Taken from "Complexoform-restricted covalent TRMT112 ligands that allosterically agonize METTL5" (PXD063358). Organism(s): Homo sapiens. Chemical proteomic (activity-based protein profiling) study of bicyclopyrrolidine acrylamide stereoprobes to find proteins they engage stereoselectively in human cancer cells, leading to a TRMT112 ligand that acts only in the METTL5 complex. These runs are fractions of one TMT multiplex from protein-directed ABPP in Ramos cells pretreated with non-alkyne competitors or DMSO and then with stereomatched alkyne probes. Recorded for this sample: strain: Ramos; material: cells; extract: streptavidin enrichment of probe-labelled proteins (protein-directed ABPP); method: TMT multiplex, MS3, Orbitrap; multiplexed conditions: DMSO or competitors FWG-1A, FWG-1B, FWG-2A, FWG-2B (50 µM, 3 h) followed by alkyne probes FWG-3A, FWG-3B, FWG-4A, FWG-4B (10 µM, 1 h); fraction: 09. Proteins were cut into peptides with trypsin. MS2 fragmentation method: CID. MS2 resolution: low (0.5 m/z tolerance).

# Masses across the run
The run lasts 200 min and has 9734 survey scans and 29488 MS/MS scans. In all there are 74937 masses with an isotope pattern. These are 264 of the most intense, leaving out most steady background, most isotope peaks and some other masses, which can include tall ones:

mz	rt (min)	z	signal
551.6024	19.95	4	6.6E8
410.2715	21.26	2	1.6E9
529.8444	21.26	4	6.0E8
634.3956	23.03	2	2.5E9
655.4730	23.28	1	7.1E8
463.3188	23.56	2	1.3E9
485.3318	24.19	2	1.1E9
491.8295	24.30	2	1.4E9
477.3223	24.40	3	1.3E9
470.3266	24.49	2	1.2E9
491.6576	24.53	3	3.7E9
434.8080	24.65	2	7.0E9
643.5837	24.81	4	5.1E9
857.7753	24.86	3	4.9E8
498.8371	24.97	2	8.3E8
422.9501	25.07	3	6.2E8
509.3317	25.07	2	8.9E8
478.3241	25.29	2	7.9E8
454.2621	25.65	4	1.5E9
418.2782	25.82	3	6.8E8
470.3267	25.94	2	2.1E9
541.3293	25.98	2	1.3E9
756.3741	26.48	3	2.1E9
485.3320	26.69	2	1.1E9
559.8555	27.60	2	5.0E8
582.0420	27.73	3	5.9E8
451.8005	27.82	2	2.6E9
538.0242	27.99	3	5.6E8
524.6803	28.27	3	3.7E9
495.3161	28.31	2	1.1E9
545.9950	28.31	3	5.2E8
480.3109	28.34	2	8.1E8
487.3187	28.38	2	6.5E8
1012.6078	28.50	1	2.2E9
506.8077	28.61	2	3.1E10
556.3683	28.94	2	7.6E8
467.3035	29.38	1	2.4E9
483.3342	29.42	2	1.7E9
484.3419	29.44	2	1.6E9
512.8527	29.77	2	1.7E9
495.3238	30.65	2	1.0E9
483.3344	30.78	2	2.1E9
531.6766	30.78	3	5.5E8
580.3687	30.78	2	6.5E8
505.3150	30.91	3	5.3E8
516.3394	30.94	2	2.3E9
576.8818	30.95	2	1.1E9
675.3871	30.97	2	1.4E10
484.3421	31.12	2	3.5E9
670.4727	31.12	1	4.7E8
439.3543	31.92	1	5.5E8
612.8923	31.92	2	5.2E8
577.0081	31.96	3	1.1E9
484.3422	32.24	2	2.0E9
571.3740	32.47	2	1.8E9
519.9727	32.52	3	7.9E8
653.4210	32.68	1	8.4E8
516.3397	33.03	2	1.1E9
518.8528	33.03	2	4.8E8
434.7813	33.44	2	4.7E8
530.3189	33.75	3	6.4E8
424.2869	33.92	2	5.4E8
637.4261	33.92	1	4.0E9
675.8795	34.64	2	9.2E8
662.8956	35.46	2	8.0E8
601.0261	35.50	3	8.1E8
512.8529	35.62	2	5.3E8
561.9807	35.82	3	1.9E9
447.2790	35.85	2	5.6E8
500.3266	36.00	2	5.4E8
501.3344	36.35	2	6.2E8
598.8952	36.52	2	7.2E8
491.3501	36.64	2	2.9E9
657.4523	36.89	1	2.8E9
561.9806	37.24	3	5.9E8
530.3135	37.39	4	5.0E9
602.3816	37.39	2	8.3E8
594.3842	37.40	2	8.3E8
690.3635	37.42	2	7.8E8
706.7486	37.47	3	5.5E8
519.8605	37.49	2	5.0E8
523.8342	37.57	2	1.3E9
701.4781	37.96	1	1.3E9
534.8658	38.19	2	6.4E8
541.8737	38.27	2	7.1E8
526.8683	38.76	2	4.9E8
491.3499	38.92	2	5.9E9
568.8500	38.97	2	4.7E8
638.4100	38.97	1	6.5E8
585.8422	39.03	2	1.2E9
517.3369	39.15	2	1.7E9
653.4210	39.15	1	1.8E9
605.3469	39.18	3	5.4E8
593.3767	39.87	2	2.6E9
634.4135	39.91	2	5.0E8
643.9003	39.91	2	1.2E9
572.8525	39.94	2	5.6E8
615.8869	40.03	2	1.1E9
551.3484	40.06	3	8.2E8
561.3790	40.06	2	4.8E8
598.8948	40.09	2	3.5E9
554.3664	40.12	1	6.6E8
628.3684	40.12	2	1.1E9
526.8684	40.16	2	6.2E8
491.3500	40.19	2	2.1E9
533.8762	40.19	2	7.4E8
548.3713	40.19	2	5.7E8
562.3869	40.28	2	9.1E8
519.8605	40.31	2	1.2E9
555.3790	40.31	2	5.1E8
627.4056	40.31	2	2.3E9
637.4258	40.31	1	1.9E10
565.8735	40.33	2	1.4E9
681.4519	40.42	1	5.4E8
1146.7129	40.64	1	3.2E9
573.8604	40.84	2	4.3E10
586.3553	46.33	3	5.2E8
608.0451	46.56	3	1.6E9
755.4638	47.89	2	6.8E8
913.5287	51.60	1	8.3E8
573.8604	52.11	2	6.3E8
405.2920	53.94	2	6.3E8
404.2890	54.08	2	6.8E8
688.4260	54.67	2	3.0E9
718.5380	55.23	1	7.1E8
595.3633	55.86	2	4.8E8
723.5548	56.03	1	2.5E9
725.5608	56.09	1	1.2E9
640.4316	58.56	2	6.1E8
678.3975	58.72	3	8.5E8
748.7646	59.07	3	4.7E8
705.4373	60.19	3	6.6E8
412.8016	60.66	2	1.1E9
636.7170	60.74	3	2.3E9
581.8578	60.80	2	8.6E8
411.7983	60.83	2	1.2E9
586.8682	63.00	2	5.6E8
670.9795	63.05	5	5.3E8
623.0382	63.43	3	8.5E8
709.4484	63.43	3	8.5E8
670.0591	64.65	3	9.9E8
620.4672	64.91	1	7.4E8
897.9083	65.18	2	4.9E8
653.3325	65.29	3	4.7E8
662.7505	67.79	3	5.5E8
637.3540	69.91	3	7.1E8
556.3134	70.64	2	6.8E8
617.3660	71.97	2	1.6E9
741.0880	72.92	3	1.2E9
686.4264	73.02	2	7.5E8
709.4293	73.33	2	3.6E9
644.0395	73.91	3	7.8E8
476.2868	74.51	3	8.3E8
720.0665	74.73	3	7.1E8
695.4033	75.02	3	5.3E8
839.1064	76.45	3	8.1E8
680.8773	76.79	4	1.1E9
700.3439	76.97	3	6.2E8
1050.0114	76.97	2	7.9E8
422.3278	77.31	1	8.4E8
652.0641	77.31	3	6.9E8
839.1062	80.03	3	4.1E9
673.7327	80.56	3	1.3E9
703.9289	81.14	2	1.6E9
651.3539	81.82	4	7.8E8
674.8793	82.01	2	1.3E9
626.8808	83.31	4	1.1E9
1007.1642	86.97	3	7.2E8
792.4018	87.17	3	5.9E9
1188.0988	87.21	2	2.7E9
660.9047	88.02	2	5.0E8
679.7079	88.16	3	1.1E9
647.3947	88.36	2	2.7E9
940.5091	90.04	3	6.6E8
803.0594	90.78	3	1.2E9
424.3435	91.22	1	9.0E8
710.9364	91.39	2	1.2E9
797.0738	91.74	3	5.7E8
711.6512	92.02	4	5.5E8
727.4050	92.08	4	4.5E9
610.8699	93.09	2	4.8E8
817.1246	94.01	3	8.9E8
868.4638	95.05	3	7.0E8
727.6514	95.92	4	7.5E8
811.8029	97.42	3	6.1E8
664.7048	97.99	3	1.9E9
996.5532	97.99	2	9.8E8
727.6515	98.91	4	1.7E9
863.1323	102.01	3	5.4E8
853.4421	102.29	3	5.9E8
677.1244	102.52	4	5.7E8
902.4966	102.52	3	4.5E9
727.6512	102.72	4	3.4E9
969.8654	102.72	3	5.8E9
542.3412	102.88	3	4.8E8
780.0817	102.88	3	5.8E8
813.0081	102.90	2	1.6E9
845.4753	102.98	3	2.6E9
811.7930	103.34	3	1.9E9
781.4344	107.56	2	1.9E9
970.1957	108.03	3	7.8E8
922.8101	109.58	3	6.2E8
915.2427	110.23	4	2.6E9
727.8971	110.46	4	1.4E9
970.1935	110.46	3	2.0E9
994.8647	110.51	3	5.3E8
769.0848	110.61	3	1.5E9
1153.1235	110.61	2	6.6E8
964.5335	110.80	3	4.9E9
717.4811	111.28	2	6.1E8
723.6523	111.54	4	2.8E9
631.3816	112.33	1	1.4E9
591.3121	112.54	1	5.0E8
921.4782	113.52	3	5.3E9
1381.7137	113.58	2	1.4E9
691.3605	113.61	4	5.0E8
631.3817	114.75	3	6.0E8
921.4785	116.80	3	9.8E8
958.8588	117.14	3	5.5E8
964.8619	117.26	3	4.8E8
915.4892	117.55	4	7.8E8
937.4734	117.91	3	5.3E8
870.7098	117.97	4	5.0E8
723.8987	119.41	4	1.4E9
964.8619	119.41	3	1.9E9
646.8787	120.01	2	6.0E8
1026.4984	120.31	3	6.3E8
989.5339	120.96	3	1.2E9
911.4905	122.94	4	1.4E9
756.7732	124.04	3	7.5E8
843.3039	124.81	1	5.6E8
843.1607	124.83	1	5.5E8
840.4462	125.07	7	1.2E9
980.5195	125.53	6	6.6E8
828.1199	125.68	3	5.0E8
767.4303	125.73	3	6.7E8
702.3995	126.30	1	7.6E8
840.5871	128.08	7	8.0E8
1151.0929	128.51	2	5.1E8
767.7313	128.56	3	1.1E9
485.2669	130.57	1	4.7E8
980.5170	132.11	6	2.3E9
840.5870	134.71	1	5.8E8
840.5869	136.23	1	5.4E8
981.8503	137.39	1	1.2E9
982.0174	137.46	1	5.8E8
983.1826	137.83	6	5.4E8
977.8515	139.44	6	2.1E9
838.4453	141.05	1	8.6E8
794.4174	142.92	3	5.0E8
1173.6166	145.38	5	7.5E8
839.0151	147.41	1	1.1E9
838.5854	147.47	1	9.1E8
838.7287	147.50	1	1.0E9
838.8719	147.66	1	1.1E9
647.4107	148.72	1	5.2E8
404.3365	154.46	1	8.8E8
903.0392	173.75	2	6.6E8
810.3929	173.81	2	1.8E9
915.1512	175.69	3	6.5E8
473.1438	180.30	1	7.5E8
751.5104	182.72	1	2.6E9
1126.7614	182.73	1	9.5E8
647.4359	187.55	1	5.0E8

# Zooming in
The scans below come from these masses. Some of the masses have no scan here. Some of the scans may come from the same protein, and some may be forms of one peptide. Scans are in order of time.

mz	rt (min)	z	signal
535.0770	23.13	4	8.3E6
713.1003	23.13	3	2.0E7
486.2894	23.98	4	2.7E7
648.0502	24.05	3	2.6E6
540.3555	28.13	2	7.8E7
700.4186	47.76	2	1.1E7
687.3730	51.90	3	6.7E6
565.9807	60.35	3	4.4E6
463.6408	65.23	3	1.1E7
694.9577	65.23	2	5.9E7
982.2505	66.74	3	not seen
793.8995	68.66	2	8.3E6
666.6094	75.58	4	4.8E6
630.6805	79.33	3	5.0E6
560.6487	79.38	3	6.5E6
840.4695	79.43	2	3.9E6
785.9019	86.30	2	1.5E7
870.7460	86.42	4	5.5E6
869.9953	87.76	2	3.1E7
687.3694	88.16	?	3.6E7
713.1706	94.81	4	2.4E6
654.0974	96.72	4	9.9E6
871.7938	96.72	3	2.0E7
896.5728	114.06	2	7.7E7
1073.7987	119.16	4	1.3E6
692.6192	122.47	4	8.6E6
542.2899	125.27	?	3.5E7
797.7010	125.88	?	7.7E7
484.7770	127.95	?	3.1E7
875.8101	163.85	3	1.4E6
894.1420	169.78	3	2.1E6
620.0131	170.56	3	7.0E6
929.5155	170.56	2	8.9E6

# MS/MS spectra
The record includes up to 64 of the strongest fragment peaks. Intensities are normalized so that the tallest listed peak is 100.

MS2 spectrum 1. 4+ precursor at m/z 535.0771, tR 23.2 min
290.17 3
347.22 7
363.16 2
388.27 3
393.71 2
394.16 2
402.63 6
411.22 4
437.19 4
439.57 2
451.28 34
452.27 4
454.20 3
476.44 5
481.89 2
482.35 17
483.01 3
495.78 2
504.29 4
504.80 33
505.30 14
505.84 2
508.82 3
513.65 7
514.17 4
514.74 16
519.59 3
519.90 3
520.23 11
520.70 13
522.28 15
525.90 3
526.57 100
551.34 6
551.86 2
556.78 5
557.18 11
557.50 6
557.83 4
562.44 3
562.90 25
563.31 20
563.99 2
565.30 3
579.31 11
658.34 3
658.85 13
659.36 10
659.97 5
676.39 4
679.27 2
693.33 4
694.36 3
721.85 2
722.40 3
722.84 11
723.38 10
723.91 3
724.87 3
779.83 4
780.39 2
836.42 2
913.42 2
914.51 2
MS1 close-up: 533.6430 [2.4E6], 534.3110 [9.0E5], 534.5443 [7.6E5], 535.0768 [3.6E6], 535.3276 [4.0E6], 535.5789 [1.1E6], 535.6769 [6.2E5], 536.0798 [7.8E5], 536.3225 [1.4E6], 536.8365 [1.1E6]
Annotated peaks:
m/z 451.28: y1 +K[+304.2071]
m/z 579.31: y2 +Q
m/z 693.33: y3 +N
m/z 504.80: b4++
m/z 658.85: b7++ +PPN
m/z 722.84: b8++ +Q
m/z 452.27: y1 isotope
Peptide call: [+304.2071]-K[+304.2071]VATPPNQNQK[+304.2071]
Match confidence: 99%

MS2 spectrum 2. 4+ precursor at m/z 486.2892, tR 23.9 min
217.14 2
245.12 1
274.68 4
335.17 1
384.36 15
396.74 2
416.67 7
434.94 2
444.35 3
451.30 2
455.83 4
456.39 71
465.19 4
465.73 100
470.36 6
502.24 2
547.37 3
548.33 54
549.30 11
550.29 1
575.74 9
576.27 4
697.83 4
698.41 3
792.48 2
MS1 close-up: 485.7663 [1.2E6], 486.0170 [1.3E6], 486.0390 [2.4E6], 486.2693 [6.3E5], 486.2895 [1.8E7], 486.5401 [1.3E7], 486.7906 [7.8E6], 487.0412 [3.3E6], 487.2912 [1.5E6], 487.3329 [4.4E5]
Annotated peaks:
m/z 451.30: y1 +K[+304.2071]
m/z 548.33: y2 +P
m/z 274.68: y2++
m/z 792.48: y4 +PF
m/z 470.36: y5++ +M[+15.9949]
m/z 502.24: b3++ +[+304.2071]-HK[+304.2071]E
m/z 575.74: b4++ +M[+15.9949]
m/z 384.36: b4+++
m/z 416.67: b5+++ +P
m/z 697.83: b6++ +F
m/z 465.73: b6+++
m/z 549.30: y2 isotope
Peptide call: [+304.2071]-HK[+304.2071]EM[+15.9949]PFPK[+304.2071]
Match confidence: 99%

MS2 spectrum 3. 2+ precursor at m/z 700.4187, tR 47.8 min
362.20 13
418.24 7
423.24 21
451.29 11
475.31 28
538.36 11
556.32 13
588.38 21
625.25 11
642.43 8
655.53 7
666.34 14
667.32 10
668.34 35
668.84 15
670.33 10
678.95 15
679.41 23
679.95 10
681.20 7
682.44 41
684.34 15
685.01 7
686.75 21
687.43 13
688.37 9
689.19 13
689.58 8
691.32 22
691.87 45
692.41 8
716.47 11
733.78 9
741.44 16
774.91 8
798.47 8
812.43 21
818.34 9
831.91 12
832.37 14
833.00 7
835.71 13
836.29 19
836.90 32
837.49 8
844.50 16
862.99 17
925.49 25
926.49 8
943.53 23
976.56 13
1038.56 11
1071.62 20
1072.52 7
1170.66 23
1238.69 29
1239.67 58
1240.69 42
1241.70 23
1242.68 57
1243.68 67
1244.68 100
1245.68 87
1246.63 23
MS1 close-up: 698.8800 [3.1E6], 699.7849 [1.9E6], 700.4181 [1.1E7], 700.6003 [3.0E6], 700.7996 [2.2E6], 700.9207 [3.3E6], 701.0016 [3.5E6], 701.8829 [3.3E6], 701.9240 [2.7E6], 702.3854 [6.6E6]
Annotated peaks:
m/z 556.32: y5
m/z 684.34: y6 +Q
m/z 812.43: y7 +Q
m/z 925.49: y8 +L
m/z 1038.56: y9 +L
m/z 362.20: b1 +[+304.2071]-G
m/z 475.31: b2 +L
m/z 588.38: b3 +L
m/z 716.47: b4 +Q
m/z 844.50: b5 +Q
m/z 943.53: b6 +V
m/z 1071.62: b7 +Q
m/z 691.87: prec-H2O++
m/z 926.49: y8 isotope
m/z 1072.52: b7 isotope
Peptide call: [+304.2071]-GLLQQVQGPR
Match confidence: 99%

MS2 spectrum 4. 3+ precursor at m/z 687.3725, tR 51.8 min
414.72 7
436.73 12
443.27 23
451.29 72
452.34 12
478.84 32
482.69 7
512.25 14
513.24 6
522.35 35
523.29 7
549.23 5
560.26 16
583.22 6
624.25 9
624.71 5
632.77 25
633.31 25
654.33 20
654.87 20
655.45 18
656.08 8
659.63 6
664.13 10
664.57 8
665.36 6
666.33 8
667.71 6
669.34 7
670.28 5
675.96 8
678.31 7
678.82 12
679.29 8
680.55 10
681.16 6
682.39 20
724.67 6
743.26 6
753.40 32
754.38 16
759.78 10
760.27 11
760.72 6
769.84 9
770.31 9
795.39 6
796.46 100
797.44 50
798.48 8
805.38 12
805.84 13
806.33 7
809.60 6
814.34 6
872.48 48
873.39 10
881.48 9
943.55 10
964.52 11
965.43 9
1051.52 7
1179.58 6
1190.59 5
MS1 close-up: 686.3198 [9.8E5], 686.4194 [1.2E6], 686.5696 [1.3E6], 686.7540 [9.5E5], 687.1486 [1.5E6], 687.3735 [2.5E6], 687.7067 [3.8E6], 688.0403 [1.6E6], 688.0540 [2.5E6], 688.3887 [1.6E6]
Annotated peaks:
m/z 451.29: y1 +K[+304.2071]
m/z 522.35: y2 +A
m/z 682.39: y3 +C[+57.0215]
m/z 753.40: y4 +A
m/z 881.48: y5 +Q
m/z 632.77: y9++
m/z 796.46: b5
m/z 964.52: b7 +PA
m/z 482.69: b7++
m/z 1051.52: b8 +S
m/z 1179.58: b9 +Q
m/z 654.33: b10++ +Q
m/z 769.84: b12++ +AC[+57.0215]
m/z 805.84: b13++ +A
m/z 452.34: y1 isotope
m/z 523.29: y2 isotope
m/z 754.38: y4 isotope
m/z 797.44: b5 isotope
Peptide call: [+304.2071]-SSGFLPASQQAC[+57.0215]AK[+304.2071]
Match confidence: 99%

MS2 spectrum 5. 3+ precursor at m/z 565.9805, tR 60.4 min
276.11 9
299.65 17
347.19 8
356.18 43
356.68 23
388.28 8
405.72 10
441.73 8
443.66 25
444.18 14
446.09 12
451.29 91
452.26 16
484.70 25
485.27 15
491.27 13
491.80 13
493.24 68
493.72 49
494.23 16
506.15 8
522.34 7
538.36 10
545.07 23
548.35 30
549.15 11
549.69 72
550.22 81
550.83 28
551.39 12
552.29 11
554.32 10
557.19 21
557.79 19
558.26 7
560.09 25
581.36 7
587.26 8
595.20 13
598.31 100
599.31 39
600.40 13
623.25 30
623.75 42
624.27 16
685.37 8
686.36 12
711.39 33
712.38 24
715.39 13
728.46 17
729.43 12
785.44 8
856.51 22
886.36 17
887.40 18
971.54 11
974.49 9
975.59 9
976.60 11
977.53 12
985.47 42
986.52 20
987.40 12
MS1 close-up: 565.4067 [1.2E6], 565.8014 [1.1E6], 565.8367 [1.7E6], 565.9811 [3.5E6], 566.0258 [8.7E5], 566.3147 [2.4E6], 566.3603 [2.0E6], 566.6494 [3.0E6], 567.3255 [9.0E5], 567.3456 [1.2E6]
Annotated peaks:
m/z 451.29: y1 +K[+304.2071]
m/z 598.31: y2 +M[+15.9949]
m/z 299.65: y2++
m/z 711.39: y3 +I
m/z 356.18: y3++
m/z 405.72: y4++ +V
m/z 441.73: y5++ +A
m/z 506.15: y6++ +E
m/z 686.36: b3 +[+304.2071]-FM[+15.9949]S
m/z 886.36: b5 +EA
m/z 443.66: b5++
m/z 985.47: b6 +V
m/z 493.24: b6++
m/z 550.22: b7++ +I
m/z 623.75: b8++ +M[+15.9949]
m/z 560.09: prec-H2O+++
m/z 986.52: b6 isotope
Peptide call: [+304.2071]-FM[+15.9949]SEAVIM[+15.9949]K[+304.2071]
Match confidence: 99%

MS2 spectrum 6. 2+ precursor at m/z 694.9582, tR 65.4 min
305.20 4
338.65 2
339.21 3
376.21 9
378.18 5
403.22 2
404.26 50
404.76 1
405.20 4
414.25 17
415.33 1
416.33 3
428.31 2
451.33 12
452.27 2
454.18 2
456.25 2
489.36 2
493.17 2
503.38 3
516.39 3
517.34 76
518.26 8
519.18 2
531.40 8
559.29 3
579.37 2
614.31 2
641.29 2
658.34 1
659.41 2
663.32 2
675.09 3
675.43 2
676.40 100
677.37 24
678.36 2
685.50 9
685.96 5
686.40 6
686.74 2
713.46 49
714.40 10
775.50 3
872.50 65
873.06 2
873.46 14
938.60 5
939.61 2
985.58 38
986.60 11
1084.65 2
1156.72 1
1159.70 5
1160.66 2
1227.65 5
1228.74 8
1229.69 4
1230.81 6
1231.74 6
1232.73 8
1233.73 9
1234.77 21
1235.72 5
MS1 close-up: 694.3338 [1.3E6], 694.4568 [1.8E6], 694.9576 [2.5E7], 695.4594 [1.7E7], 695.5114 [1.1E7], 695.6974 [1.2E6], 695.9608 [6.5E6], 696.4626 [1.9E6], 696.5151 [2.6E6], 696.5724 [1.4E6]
Annotated peaks:
m/z 451.33: y1 +K[+304.2071]
m/z 579.37: y2 +Q
m/z 676.40: y3 +P
m/z 775.50: y4 +V
m/z 872.50: y5 +P
m/z 985.58: y6 +L
m/z 404.26: b1 +[+304.2071]-V
m/z 517.34: b2 +L
m/z 614.31: b3 +P
m/z 713.46: b4 +V
m/z 938.60: b6 +PQ
m/z 376.21: a1
m/z 489.36: a2
m/z 685.50: a4
m/z 685.96: prec-H2O++
m/z 452.27: y1 isotope
m/z 518.26: b2 isotope
m/z 677.37: y3 isotope
m/z 714.40: b4 isotope
m/z 939.61: b6 isotope
m/z 986.60: y6 isotope
Peptide call: [+304.2071]-VLPVPQK[+304.2071]
Match confidence: 99%

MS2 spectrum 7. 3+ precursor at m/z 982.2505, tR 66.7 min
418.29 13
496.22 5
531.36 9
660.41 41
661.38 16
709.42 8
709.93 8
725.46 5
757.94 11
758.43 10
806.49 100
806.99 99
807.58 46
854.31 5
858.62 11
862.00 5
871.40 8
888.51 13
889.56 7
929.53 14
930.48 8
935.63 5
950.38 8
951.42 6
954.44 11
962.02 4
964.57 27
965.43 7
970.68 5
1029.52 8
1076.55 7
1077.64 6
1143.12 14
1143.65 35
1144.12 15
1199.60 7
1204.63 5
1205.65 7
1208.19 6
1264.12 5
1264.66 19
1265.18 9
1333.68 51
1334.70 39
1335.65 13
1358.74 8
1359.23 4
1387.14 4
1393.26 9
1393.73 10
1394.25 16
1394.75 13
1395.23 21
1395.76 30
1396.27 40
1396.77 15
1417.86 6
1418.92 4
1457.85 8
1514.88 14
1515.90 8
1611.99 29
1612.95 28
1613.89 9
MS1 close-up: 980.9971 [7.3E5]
Annotated peaks:
m/z 888.51: y5
m/z 1417.86: y7 +PK[+304.2071]
m/z 709.42: y7++
m/z 1514.88: y8 +P
m/z 757.94: y8++
m/z 1611.99: y9 +P
m/z 806.49: y9++
m/z 1143.65: y15++
m/z 1208.19: y16++ +E
m/z 1264.66: y17++ +L
m/z 418.29: b1 +[+304.2071]-I
m/z 531.36: b2 +L
m/z 660.41: b3 +E
m/z 858.62: b5 +PT
m/z 929.53: b6 +A
m/z 1076.55: b7 +F
m/z 1204.63: b8 +Q
m/z 1333.68: b9 +E
m/z 1029.52: b13++
m/z 862.00: y10-H2O++
m/z 661.38: b3 isotope
m/z 889.56: y5 isotope
m/z 930.48: b6 isotope
m/z 1334.70: b9 isotope
m/z 1418.92: y7 isotope
m/z 1515.90: y8 isotope
m/z 1612.95: y9 isotope
Peptide call: [+304.2071]-ILEPTAFQEPPPK[+304.2071]PSRPK[+304.2071]
Match confidence: 99%

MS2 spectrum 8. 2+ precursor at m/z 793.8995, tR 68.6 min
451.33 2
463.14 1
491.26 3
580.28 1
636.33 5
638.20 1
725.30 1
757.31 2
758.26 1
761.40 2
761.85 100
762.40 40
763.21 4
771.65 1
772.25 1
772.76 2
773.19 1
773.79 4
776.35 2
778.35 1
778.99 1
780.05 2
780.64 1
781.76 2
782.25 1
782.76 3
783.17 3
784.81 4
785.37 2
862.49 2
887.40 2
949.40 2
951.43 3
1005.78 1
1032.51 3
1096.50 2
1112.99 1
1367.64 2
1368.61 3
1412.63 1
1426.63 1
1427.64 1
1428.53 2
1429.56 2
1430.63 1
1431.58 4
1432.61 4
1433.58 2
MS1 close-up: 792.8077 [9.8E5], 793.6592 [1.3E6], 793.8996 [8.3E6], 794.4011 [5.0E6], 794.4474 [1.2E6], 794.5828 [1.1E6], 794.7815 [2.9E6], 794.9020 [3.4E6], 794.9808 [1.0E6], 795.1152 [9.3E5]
Annotated peaks:
m/z 636.33: y5
m/z 862.49: y7 +PE
m/z 949.40: y8 +S
m/z 1096.50: y9 +M[+15.9949]
m/z 491.26: b1 +[+304.2071]-W
m/z 951.43: b5
m/z 1412.63: b9
m/z 784.81: prec-H2O++
Peptide call: [+304.2071]-WM[+15.9949]SPESINFR
Match confidence: 90%

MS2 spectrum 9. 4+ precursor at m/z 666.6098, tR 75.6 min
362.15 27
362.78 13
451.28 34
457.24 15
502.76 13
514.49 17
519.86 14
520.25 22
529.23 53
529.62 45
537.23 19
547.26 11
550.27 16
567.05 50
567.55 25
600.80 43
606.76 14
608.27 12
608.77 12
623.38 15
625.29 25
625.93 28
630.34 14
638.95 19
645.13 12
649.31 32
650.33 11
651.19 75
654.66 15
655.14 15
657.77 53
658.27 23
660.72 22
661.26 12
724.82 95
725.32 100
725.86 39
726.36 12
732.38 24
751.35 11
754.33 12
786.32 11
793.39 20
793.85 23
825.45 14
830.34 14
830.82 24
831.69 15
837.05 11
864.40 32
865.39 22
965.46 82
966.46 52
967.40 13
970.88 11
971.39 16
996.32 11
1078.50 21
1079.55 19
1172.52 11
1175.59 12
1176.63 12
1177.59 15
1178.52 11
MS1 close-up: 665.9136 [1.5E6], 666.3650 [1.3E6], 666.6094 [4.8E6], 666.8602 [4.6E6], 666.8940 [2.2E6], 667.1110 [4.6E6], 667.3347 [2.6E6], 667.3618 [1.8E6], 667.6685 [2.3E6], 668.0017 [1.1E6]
Annotated peaks:
m/z 550.27: y4
m/z 649.31: y5 +V
m/z 864.40: y7 +NT
m/z 965.46: y8 +T
m/z 1078.50: y9 +L
m/z 970.88: y18++
m/z 362.15: b3++ +[+304.2071]-FRD
m/z 547.26: b7++
m/z 625.29: b9++ +GV
m/z 660.72: b10++ +A
m/z 725.32: b11++ +Q
m/z 793.39: b12++ +H
m/z 529.23: b12+++
m/z 567.05: b13+++ +L
m/z 600.80: b14+++ +T
m/z 608.27: b2 or y10++
m/z 650.33: y5 isotope
m/z 865.39: y7 isotope
m/z 966.46: y8 isotope
Peptide call: [+304.2071]-FRDPSSVGVAQHLTNTVFIDR
Match confidence: 99%

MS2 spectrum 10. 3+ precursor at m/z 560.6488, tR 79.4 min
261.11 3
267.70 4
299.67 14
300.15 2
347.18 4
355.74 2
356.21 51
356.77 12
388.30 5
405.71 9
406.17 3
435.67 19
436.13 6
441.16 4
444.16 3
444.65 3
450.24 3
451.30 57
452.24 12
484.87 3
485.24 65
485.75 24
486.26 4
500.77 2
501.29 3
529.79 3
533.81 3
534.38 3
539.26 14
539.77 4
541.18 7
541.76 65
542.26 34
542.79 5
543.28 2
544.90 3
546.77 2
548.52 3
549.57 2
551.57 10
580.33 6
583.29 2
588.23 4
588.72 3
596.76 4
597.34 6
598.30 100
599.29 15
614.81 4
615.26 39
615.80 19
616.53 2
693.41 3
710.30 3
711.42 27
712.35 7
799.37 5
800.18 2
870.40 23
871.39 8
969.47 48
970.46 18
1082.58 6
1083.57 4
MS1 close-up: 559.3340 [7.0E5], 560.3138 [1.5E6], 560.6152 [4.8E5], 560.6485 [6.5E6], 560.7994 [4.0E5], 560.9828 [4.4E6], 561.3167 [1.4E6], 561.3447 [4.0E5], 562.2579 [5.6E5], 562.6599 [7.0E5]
Relative to scan 5, the neutral mass is about 16.00 Da lighter. Recurring here: that scan's y1, y2, y2++, y3, y3++ and y4++. Moved by the same mass, divided by the ion's charge: that scan's b5 to 870.40, b5++ to 435.67, b6 to 969.47, b6++ to 485.24, b7++ to 541.76.
Annotated peaks:
m/z 451.30: y1 +K[+304.2071]
m/z 598.30: y2 +M[+15.9949]
m/z 299.67: y2++
m/z 711.42: y3 +I
m/z 356.21: y3++
m/z 405.71: y4++ +V
m/z 614.81: y8++
m/z 583.29: b2 +[+304.2071]-FM
m/z 799.37: b4 +SE
m/z 870.40: b5 +A
m/z 435.67: b5++
m/z 969.47: b6 +V
m/z 485.24: b6++
m/z 1082.58: b7 +I
m/z 541.76: b7++
m/z 615.80: b8++ +M[+15.9949]
m/z 580.33: y2-H2O
m/z 693.41: y3-H2O
m/z 599.29: y2 isotope
m/z 712.35: y3 isotope
m/z 800.18: b4 isotope
m/z 871.39: b5 isotope
m/z 970.46: b6 isotope
m/z 1083.57: b7 isotope
Peptide call: [+304.2071]-FMSEAVIM[+15.9949]K[+304.2071]
Match confidence: 98%

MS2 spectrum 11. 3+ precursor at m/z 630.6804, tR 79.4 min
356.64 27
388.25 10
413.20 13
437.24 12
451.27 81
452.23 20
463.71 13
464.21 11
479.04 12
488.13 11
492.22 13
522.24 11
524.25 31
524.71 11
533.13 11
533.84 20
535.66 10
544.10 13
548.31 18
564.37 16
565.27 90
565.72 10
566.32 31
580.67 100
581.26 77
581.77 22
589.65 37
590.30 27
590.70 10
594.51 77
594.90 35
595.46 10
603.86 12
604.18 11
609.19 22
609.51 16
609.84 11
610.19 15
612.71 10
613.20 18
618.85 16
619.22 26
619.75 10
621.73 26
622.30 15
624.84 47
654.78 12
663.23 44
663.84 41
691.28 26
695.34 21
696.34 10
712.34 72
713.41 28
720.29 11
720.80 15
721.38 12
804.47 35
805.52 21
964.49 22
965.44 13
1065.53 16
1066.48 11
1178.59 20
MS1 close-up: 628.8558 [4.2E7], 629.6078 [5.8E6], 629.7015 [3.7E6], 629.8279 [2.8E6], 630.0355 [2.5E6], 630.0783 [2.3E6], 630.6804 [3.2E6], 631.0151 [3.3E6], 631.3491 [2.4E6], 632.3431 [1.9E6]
Annotated peaks:
m/z 451.27: y1 +K[+304.2071]
m/z 565.27: y2 +N
m/z 712.34: y3 +M[+15.9949]
m/z 356.64: y3++
m/z 413.20: y4++ +L
m/z 463.71: y5++ +T
m/z 691.28: b4
m/z 804.47: b5 +L
m/z 964.49: b6 +C[+57.0215]
m/z 1065.53: b7 +T
m/z 1178.59: b8 +L
m/z 589.65: b8++
m/z 663.23: b9++ +M[+15.9949]
m/z 720.80: b10++ +N
m/z 548.31: y2-NH3
m/z 695.34: y3-NH3
m/z 524.25: b7-H2O++
m/z 624.84: prec-H2O+++
m/z 452.23: y1 isotope
m/z 696.34: y3-NH3 isotope
m/z 713.41: y3 isotope
m/z 805.52: b5 isotope
m/z 965.44: b6 isotope
m/z 1066.48: b7 isotope
Peptide call: [+304.2071]-DGTILC[+57.0215]TLM[+15.9949]NK[+304.2071]
Match confidence: 99%

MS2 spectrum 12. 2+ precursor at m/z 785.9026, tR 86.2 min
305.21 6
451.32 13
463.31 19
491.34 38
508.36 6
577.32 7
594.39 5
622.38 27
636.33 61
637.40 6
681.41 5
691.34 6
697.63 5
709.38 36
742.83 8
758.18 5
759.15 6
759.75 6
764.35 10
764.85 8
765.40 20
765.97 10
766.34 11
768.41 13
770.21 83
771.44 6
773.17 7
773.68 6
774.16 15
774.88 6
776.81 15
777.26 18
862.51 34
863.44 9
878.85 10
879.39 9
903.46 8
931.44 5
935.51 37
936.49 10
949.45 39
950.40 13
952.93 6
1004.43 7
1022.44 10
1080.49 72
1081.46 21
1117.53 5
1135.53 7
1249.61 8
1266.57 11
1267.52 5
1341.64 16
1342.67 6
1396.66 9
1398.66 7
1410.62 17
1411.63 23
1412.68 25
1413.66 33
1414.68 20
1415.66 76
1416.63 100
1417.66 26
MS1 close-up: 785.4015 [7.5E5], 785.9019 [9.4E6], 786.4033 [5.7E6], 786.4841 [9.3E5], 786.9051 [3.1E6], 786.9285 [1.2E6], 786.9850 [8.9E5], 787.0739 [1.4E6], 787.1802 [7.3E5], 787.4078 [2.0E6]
Relative to scan 8, the neutral mass is about 15.99 Da lighter. The peaks in common include scan 8's b1, y5, y7 and y8. Moved by the same mass: that scan's b5 to 935.51, b9 to 1396.66, y9 to 1080.49.
Annotated peaks:
m/z 636.33: y5
m/z 765.40: y6 +E
m/z 862.51: y7 +P
m/z 949.45: y8 +S
m/z 1080.49: y9 +M
m/z 491.34: b1 +[+304.2071]-W
m/z 622.38: b2 +M
m/z 709.38: b3 +S
m/z 935.51: b5 +PE
m/z 1022.44: b6 +S
m/z 1135.53: b7 +I
m/z 1249.61: b8 +N
m/z 1396.66: b9 +F
m/z 305.21: y2-NH3
m/z 931.44: y8-H2O
m/z 691.34: b3-H2O
m/z 1004.43: b6-H2O
m/z 1117.53: b7-H2O
m/z 463.31: a1
m/z 594.39: a2
m/z 681.41: a3
m/z 776.81: prec-H2O++
m/z 637.40: y5 isotope
m/z 863.44: y7 isotope
m/z 936.49: b5 isotope
m/z 950.40: y8 isotope
m/z 1081.46: y9 isotope
Peptide call: [+304.2071]-WMSPESINFR
Match confidence: 99%

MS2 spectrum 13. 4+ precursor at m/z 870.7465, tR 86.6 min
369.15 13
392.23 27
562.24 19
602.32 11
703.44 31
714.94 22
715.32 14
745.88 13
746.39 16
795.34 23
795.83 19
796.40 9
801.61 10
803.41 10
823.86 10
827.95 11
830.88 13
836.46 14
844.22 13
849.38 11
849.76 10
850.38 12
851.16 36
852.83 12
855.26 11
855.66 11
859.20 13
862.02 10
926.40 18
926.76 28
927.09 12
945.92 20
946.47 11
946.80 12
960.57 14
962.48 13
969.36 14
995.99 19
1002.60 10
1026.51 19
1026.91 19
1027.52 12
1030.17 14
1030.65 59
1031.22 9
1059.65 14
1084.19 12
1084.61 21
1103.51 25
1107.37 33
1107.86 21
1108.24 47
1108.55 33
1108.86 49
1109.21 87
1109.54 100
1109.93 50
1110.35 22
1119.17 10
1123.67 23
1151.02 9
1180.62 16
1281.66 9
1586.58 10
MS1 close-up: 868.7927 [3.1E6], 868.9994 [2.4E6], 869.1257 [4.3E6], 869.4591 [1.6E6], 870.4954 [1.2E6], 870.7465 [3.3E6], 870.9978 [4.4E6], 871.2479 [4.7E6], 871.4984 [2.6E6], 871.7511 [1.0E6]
Annotated peaks:
m/z 369.15: y3 +PPR
m/z 801.61: y4 +K[+304.2071]
m/z 1123.67: y7 +PPQ
m/z 1180.62: y8 +G
m/z 1281.66: y9 +T
m/z 714.94: y10++ +F
m/z 836.46: y12++ +LE
m/z 945.92: y14++ +GY
m/z 995.99: y15++ +V
m/z 851.16: y17+++ +K[+304.2071]E
m/z 926.76: y19+++ +PE
m/z 1030.65: y22+++ +PLT
m/z 392.23: b1 +[+304.2071]-S
m/z 602.32: b3 +PL
m/z 703.44: b4 +T
m/z 746.39: b8++
m/z 1026.91: b13++
Peptide call: [+304.2071]-SPLTPEK[+304.2071]EVGYLEFTGPPQK[+304.2071]PPR
Match confidence: 99%

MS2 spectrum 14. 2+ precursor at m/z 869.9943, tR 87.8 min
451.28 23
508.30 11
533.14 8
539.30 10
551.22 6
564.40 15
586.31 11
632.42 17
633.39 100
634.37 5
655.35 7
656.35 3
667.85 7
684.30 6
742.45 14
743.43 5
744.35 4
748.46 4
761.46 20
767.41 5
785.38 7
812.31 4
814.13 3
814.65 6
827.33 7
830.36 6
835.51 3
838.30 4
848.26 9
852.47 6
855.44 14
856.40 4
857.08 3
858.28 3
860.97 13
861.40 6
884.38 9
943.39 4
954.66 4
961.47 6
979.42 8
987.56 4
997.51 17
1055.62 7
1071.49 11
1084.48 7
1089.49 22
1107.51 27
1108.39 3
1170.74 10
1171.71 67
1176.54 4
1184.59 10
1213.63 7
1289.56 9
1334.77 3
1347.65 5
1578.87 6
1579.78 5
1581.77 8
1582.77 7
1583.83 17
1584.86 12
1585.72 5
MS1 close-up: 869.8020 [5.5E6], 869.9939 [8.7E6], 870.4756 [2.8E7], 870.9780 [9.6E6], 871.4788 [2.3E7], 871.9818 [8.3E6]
Annotated peaks:
m/z 451.28: y1 +K[+304.2071]
m/z 508.30: y2 +G
m/z 655.35: y3 +F
m/z 742.45: y4 +S
m/z 855.44: y5 +L
m/z 954.66: y6 +V
m/z 1055.62: y7 +T
m/z 1184.59: y8 +E
m/z 1347.65: y9 +Y
m/z 684.30: b3 +[+304.2071]-SYE
m/z 785.38: b4 +T
m/z 884.38: b5 +V
m/z 997.51: b6 +L
m/z 1084.48: b7 +S
m/z 767.41: b4-H2O
m/z 979.42: b6-H2O
m/z 1213.63: b8-H2O
m/z 860.97: prec-H2O++
m/z 743.43: y4 isotope
Peptide call: [+304.2071]-SYETVLSFGK[+304.2071]
Match confidence: 99%

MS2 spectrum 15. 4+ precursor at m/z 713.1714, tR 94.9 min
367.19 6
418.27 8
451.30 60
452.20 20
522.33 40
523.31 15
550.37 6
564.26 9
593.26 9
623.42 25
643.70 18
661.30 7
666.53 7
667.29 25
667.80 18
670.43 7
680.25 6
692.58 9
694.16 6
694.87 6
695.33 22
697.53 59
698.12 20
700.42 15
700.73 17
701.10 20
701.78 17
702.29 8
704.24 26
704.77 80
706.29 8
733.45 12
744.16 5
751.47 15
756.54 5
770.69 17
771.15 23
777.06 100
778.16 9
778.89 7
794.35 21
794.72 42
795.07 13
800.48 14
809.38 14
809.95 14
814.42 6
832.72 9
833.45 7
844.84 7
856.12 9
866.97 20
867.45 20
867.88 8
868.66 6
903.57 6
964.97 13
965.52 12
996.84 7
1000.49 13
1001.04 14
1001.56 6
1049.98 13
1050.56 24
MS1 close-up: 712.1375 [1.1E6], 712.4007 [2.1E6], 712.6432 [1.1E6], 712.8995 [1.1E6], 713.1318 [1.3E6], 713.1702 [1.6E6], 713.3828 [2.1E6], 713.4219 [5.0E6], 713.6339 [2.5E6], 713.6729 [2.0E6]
Annotated peaks:
m/z 451.30: y1 +K[+304.2071]
m/z 522.33: y2 +A
m/z 623.42: y3 +T
m/z 751.47: y4 +Q
m/z 418.27: b1 +[+304.2071]-L
m/z 809.95: b8++
m/z 867.45: b9++ +D
m/z 964.97: b11++ +PV
m/z 1001.04: b12++ +A
m/z 1050.56: b13++ +V
m/z 733.45: y4-H2O
m/z 903.57: y6-H2O
m/z 800.48: b8-H2O++
m/z 452.20: y1 isotope
m/z 523.31: y2 isotope
Peptide call: [+304.2071]-LPWEQNLK[+304.2071]DPVAVQTAK[+304.2071]
Match confidence: 99%

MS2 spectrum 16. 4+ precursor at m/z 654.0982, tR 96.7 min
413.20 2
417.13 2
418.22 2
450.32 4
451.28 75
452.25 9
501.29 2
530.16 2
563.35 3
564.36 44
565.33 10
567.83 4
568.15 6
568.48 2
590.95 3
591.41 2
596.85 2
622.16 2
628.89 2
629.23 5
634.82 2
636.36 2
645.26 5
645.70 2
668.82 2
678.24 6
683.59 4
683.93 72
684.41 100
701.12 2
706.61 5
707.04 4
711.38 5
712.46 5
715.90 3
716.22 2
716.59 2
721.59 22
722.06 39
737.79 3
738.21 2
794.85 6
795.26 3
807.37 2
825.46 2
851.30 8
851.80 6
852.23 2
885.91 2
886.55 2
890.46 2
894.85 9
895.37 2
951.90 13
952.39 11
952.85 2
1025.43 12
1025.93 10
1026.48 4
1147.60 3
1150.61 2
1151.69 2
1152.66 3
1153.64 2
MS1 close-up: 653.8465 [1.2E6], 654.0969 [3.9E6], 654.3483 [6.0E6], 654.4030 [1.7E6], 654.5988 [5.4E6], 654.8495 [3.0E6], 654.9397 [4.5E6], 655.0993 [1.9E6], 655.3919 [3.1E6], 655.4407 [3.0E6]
Annotated peaks:
m/z 451.28: y1 +K[+304.2071]
m/z 564.36: y2 +I
m/z 711.38: y3 +F
m/z 634.82: y8++
m/z 737.79: b9++
m/z 794.85: b10++ +N
m/z 851.30: b11++ +L
m/z 894.85: b12++ +S
m/z 951.90: b13++ +N
m/z 1025.93: b14++ +F
m/z 452.25: y1 isotope
m/z 565.33: y2 isotope
Peptide call: [+304.2071]-SM[+15.9949]QNWHQLENLSNFIK[+304.2071]
Match confidence: 98%

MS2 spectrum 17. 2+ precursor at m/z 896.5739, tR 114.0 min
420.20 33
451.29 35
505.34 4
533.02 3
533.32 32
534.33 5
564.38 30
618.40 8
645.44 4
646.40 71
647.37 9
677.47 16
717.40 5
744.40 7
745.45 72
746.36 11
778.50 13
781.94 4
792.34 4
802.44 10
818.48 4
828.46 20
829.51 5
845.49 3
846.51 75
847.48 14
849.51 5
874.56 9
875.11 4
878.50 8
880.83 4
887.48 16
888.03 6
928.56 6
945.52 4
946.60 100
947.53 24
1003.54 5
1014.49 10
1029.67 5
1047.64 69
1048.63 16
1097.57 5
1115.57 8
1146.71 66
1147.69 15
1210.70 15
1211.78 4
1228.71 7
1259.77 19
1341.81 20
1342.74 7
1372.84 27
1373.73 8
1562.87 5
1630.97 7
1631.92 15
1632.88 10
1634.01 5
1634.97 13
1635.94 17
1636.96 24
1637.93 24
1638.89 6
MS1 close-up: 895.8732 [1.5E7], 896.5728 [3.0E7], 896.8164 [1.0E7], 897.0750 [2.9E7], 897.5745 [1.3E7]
Annotated peaks:
m/z 451.29: y1 +K[+304.2071]
m/z 564.38: y2 +L
m/z 677.47: y3 +I
m/z 778.50: y4 +T
m/z 849.51: y5 +A
m/z 946.60: y6 +P
m/z 1047.64: y7 +T
m/z 1146.71: y8 +V
m/z 1259.77: y9 +I
m/z 1372.84: y10 +L
m/z 420.20: b1 +[+304.2071]-D
m/z 533.32: b2 +L
m/z 646.40: b3 +I
m/z 745.45: b4 +V
m/z 846.51: b5 +T
m/z 1014.49: b7 +PA
m/z 1115.57: b8 +T
m/z 1228.71: b9 +I
m/z 1341.81: b10 +L
m/z 928.56: y6-H2O
m/z 1029.67: y7-H2O
m/z 828.46: b5-H2O
m/z 1097.57: b8-H2O
m/z 1210.70: b9-H2O
m/z 505.34: a2
m/z 618.40: a3
m/z 717.40: a4
m/z 818.48: a5
m/z 887.48: prec-H2O++
m/z 534.33: b2 isotope
m/z 647.37: b3 isotope
m/z 746.36: b4 isotope
m/z 847.48: b5 isotope
m/z 947.53: y6 isotope
m/z 1048.63: y7 isotope
m/z 1147.69: y8 isotope
m/z 1211.78: b9-H2O isotope
m/z 1342.74: b10 isotope
m/z 1373.73: y10 isotope
Peptide call: [+304.2071]-DLIVTPATILK[+304.2071]
Match confidence: 99%

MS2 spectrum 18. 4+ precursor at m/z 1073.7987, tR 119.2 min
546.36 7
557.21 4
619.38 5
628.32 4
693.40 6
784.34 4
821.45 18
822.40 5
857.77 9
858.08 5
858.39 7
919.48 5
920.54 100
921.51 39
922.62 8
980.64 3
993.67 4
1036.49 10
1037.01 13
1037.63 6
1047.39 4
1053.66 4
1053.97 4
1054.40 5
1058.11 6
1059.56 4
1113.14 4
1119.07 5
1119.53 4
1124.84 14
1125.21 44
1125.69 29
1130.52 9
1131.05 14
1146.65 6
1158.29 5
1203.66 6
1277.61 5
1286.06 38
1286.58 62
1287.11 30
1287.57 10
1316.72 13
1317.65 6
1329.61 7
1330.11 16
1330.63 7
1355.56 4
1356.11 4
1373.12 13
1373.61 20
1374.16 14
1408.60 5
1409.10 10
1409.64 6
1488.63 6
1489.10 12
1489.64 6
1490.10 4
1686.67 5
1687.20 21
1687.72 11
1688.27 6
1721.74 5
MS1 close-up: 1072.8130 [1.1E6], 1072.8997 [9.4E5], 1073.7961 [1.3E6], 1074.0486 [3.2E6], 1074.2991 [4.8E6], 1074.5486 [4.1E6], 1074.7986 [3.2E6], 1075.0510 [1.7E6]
Annotated peaks:
m/z 619.38: y5
m/z 1037.01: y18++
m/z 1131.05: y20++ +TS
m/z 1286.58: y23++ +PTL
m/z 1330.11: y24++ +S
m/z 1373.12: y25++ +S
m/z 1409.10: y26++ +A
m/z 1489.10: y27++ +C[+57.0215]
m/z 1687.20: y31++
m/z 1125.21: y31+++
m/z 546.36: b2 +[+304.2071]-LQ
m/z 693.40: b3 +F
m/z 821.45: b4 +Q
m/z 920.54: b5 +V
m/z 1146.65: b7 +PE
m/z 1203.66: b8 +G
m/z 1316.72: b9 +L
m/z 1721.74: b13
m/z 822.40: b4 isotope
m/z 921.51: b5 isotope
m/z 1317.65: b9 isotope
Peptide call: [+304.2071]-LQFQVPEGLC[+57.0215]ASSPTLTSPMEYPSPVNSLHTPPLHR
Match confidence: 90%

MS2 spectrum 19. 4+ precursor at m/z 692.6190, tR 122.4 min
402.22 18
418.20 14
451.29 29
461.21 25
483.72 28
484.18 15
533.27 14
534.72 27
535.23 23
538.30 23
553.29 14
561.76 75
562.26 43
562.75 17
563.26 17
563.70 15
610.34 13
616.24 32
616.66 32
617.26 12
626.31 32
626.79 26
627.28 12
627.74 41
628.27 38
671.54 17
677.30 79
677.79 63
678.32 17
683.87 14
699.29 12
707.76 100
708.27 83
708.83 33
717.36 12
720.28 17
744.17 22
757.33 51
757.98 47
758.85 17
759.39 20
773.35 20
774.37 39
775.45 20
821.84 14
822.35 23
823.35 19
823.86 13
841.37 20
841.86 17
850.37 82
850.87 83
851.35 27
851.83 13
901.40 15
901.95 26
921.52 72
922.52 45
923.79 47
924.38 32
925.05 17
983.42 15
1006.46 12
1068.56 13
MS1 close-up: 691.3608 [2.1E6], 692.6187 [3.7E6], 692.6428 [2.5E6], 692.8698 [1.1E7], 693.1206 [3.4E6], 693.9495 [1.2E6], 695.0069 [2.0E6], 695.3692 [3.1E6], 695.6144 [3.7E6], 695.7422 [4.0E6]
Annotated peaks:
m/z 451.29: y1 +K[+304.2071]
m/z 707.76: y9++
m/z 757.33: y10++ +V
m/z 821.84: y11++ +E
m/z 850.87: y12++ +G
m/z 923.79: y13++ +F
m/z 616.66: y13+++
m/z 418.20: b1 +[+304.2071]-I
m/z 717.36: b4 +LGE
m/z 774.37: b5 +G
m/z 921.52: b6 +F
m/z 1068.56: b7 +F
m/z 627.74: b9++ +GE
m/z 677.30: b10++ +V
m/z 901.40: b14++
m/z 775.45: b5 isotope
m/z 922.52: b6 isotope
Peptide call: [+304.2071]-ILGEGFFGEVYEGVYTNHK[+304.2071]
Match confidence: 99%

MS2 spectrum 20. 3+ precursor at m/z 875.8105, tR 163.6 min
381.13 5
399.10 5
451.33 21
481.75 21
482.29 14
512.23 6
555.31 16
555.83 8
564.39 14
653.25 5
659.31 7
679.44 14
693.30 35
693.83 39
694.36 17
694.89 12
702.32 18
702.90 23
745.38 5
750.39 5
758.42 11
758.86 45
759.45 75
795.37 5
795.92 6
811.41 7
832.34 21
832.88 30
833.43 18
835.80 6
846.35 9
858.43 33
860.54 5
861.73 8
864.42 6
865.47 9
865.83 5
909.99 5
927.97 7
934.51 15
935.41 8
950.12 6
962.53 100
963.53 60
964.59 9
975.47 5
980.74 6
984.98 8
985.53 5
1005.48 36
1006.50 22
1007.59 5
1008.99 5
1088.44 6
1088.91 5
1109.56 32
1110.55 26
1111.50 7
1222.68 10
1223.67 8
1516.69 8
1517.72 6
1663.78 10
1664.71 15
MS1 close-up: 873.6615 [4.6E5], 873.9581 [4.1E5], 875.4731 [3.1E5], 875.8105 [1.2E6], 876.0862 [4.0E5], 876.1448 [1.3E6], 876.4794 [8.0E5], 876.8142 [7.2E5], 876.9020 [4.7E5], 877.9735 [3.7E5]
Annotated peaks:
m/z 451.33: y1 +K[+304.2071]
m/z 564.39: y2 +L
m/z 679.44: y3 +D
m/z 865.47: y4 +W
m/z 962.53: y5 +P
m/z 481.75: y5++
m/z 1109.56: y6 +F
m/z 555.31: y6++
m/z 1222.68: y7 +L
m/z 811.41: y11++
m/z 846.35: y12++ +A
m/z 934.51: b5
m/z 1005.48: b6 +A
m/z 702.32: b10++
m/z 1516.69: b11 +L
m/z 758.86: b11++
m/z 1663.78: b12 +F
m/z 832.88: b12++
m/z 693.83: b10-H2O++
m/z 935.41: b5 isotope
m/z 963.53: y5 isotope
m/z 1006.50: b6 isotope
m/z 1110.55: y6 isotope
m/z 1223.67: y7 isotope
m/z 1517.72: b11 isotope
Peptide call: [+304.2071]-WNSLEAPDSVLFPWDLK[+304.2071]
Match confidence: 99%

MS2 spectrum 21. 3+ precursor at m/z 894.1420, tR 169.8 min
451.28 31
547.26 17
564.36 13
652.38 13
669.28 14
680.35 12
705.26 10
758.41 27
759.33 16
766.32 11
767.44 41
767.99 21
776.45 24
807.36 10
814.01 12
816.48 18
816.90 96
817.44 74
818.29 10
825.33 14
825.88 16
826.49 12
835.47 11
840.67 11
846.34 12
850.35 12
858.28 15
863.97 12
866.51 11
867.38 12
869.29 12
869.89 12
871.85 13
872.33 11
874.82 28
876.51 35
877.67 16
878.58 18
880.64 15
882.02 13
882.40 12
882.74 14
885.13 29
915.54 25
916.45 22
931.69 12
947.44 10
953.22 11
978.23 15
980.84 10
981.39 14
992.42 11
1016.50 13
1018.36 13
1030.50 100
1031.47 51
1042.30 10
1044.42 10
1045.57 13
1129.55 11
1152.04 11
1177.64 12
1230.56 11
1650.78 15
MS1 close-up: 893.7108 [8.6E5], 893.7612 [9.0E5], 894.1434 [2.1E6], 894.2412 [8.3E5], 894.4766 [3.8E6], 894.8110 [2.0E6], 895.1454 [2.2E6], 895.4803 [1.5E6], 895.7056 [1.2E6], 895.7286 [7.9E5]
Annotated peaks:
m/z 705.26: y6
m/z 915.54: y8 +PL
m/z 1030.50: y9 +D
m/z 1129.55: y10 +V
m/z 1230.56: y11 +T
m/z 816.90: y14++ +EC[+57.0215]L
m/z 867.38: y15++ +T
m/z 947.44: b6
m/z 1177.64: b8 +TE
m/z 776.45: b11++ +C[+57.0215]LT
m/z 1650.78: b12 +V
m/z 825.88: b12++
m/z 816.48: b5-H2O
m/z 767.44: b11-H2O++
m/z 547.26: y4 or b2
m/z 1031.47: y9 isotope
Peptide call: [+304.2071]-ELLSSLTEC[+57.0215]LTVDPLSASVWR
Match confidence: 99%

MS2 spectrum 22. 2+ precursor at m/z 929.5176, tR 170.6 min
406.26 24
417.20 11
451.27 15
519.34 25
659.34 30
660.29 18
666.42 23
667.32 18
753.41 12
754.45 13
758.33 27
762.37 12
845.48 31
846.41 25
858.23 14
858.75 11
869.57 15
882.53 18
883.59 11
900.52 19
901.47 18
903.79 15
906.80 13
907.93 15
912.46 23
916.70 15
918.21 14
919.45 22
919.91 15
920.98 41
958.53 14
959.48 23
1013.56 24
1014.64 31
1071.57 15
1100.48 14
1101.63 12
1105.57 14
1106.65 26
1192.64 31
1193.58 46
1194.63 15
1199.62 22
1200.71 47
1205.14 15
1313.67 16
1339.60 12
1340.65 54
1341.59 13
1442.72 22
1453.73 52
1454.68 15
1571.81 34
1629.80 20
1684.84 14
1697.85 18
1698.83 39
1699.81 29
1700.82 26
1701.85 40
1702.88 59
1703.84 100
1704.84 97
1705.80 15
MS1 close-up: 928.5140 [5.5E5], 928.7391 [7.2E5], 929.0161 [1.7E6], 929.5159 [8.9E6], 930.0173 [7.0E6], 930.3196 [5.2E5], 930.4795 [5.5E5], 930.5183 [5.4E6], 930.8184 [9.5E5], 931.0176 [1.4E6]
Annotated peaks:
m/z 417.20: y3 +ELR
m/z 659.34: y5 +IE
m/z 845.48: y7 +GE
m/z 958.53: y8 +L
m/z 1105.57: y9 +F
m/z 1192.64: y10 +S
m/z 1339.60: y11 +F
m/z 406.26: b1 +[+304.2071]-T
m/z 519.34: b2 +L
m/z 666.42: b3 +F
m/z 753.41: b4 +S
m/z 900.52: b5 +F
m/z 1013.56: b6 +L
m/z 1199.62: b8 +GE
m/z 882.53: b5-H2O
m/z 920.98: prec-H2O++
m/z 883.59: b5-H2O isotope
Peptide call: [+304.2071]-TLFSFLGEIEELR
Match confidence: 99%

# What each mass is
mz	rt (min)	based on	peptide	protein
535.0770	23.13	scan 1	[+304.2071]-K[+304.2071]VATPPNQNQK[+304.2071]	TMEM214
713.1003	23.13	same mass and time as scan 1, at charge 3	[+304.2071]-K[+304.2071]VATPPNQNQK[+304.2071]	TMEM214
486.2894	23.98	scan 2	[+304.2071]-HK[+304.2071]EM[+15.9949]PFPK[+304.2071]	CSN2 of Bos taurus, a contaminant
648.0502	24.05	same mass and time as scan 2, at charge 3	[+304.2071]-HK[+304.2071]EM[+15.9949]PFPK[+304.2071]	CSN2 of Bos taurus, a contaminant
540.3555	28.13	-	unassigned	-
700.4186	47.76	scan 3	[+304.2071]-GLLQQVQGPR	TMEM214
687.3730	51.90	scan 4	[+304.2071]-SSGFLPASQQAC[+57.0215]AK[+304.2071]	TMEM214
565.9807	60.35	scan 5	[+304.2071]-FM[+15.9949]SEAVIM[+15.9949]K[+304.2071]	PTK2B
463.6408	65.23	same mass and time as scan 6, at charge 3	[+304.2071]-VLPVPQK[+304.2071]	CSN2 of Bos taurus, a contaminant
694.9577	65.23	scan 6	[+304.2071]-VLPVPQK[+304.2071]	CSN2 of Bos taurus, a contaminant
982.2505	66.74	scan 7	[+304.2071]-ILEPTAFQEPPPK[+304.2071]PSRPK[+304.2071]	PTK2B
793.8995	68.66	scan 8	[+304.2071]-WM[+15.9949]SPESINFR	PTK2B
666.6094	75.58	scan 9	[+304.2071]-FRDPSSVGVAQHLTNTVFIDR	SREK1
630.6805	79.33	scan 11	[+304.2071]-DGTILC[+57.0215]TLM[+15.9949]NK[+304.2071]	CNN2
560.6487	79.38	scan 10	[+304.2071]-FMSEAVIM[+15.9949]K[+304.2071]	PTK2B
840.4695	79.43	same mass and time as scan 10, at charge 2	[+304.2071]-FMSEAVIM[+15.9949]K[+304.2071]	PTK2B
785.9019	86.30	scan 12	[+304.2071]-WMSPESINFR	PTK2B
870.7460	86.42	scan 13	[+304.2071]-SPLTPEK[+304.2071]EVGYLEFTGPPQK[+304.2071]PPR	PTK2B
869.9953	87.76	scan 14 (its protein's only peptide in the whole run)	[+304.2071]-SYETVLSFGK[+304.2071]	REEP4 (rests on one peptide)
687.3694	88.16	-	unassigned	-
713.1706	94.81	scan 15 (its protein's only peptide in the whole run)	[+304.2071]-LPWEQNLK[+304.2071]DPVAVQTAK[+304.2071]	VRK2 (rests on one peptide)
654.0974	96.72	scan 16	[+304.2071]-SM[+15.9949]QNWHQLENLSNFIK[+304.2071]	CNN2
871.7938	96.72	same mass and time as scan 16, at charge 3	[+304.2071]-SM[+15.9949]QNWHQLENLSNFIK[+304.2071]	CNN2
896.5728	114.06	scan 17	[+304.2071]-DLIVTPATILK[+304.2071]	BCAT1
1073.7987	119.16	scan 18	[+304.2071]-LQFQVPEGLC[+57.0215]ASSPTLTSPMEYPSPVNSLHTPPLHR	PTK2B
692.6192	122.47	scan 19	[+304.2071]-ILGEGFFGEVYEGVYTNHK[+304.2071]	PTK2B
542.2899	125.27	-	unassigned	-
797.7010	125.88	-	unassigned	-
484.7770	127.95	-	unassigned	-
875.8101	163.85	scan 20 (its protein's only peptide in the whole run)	[+304.2071]-WNSLEAPDSVLFPWDLK[+304.2071]	IREB2 (rests on one peptide)
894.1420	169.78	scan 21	[+304.2071]-ELLSSLTEC[+57.0215]LTVDPLSASVWR	TMEM214
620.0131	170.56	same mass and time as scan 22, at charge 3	[+304.2071]-TLFSFLGEIEELR	SREK1
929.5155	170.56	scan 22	[+304.2071]-TLFSFLGEIEELR	SREK1

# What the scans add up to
- Scans 1, 3, 4 and 21: 4 peptides of Transmembrane protein 214 (TMEM214, Q6NUQ4). These scans cover residues 94-104, 384-404, 470-479 and 518-531 of its 689 residues.
- Scans 2 and 6: 2 peptides of Beta-casein (CSN2, P02666, Bos taurus), a common contaminant. These scans cover residues 121-128 and 185-191 of its 224 residues.
- Scans 5, 7, 8, 10, 12, 13, 18 and 19: 6 peptides of Protein-tyrosine kinase 2-beta (PTK2B, Q14289). These scans cover residues 430-448, 471-479, 591-600, 704-721, 735-770 and 839-861 of its 1009 residues.
- Scans 9 and 22: 2 peptides of Isoform 2 of Splicing regulatory glutamine/lysine-rich protein 1 (SREK1, Q8WXA9-2). These scans cover residues 37-49 and 69-89 of its 624 residues.
- Scans 11 and 16: 2 peptides of Calponin-2 (CNN2, Q99439). These scans cover residues 56-66 and 78-93 of its 309 residues.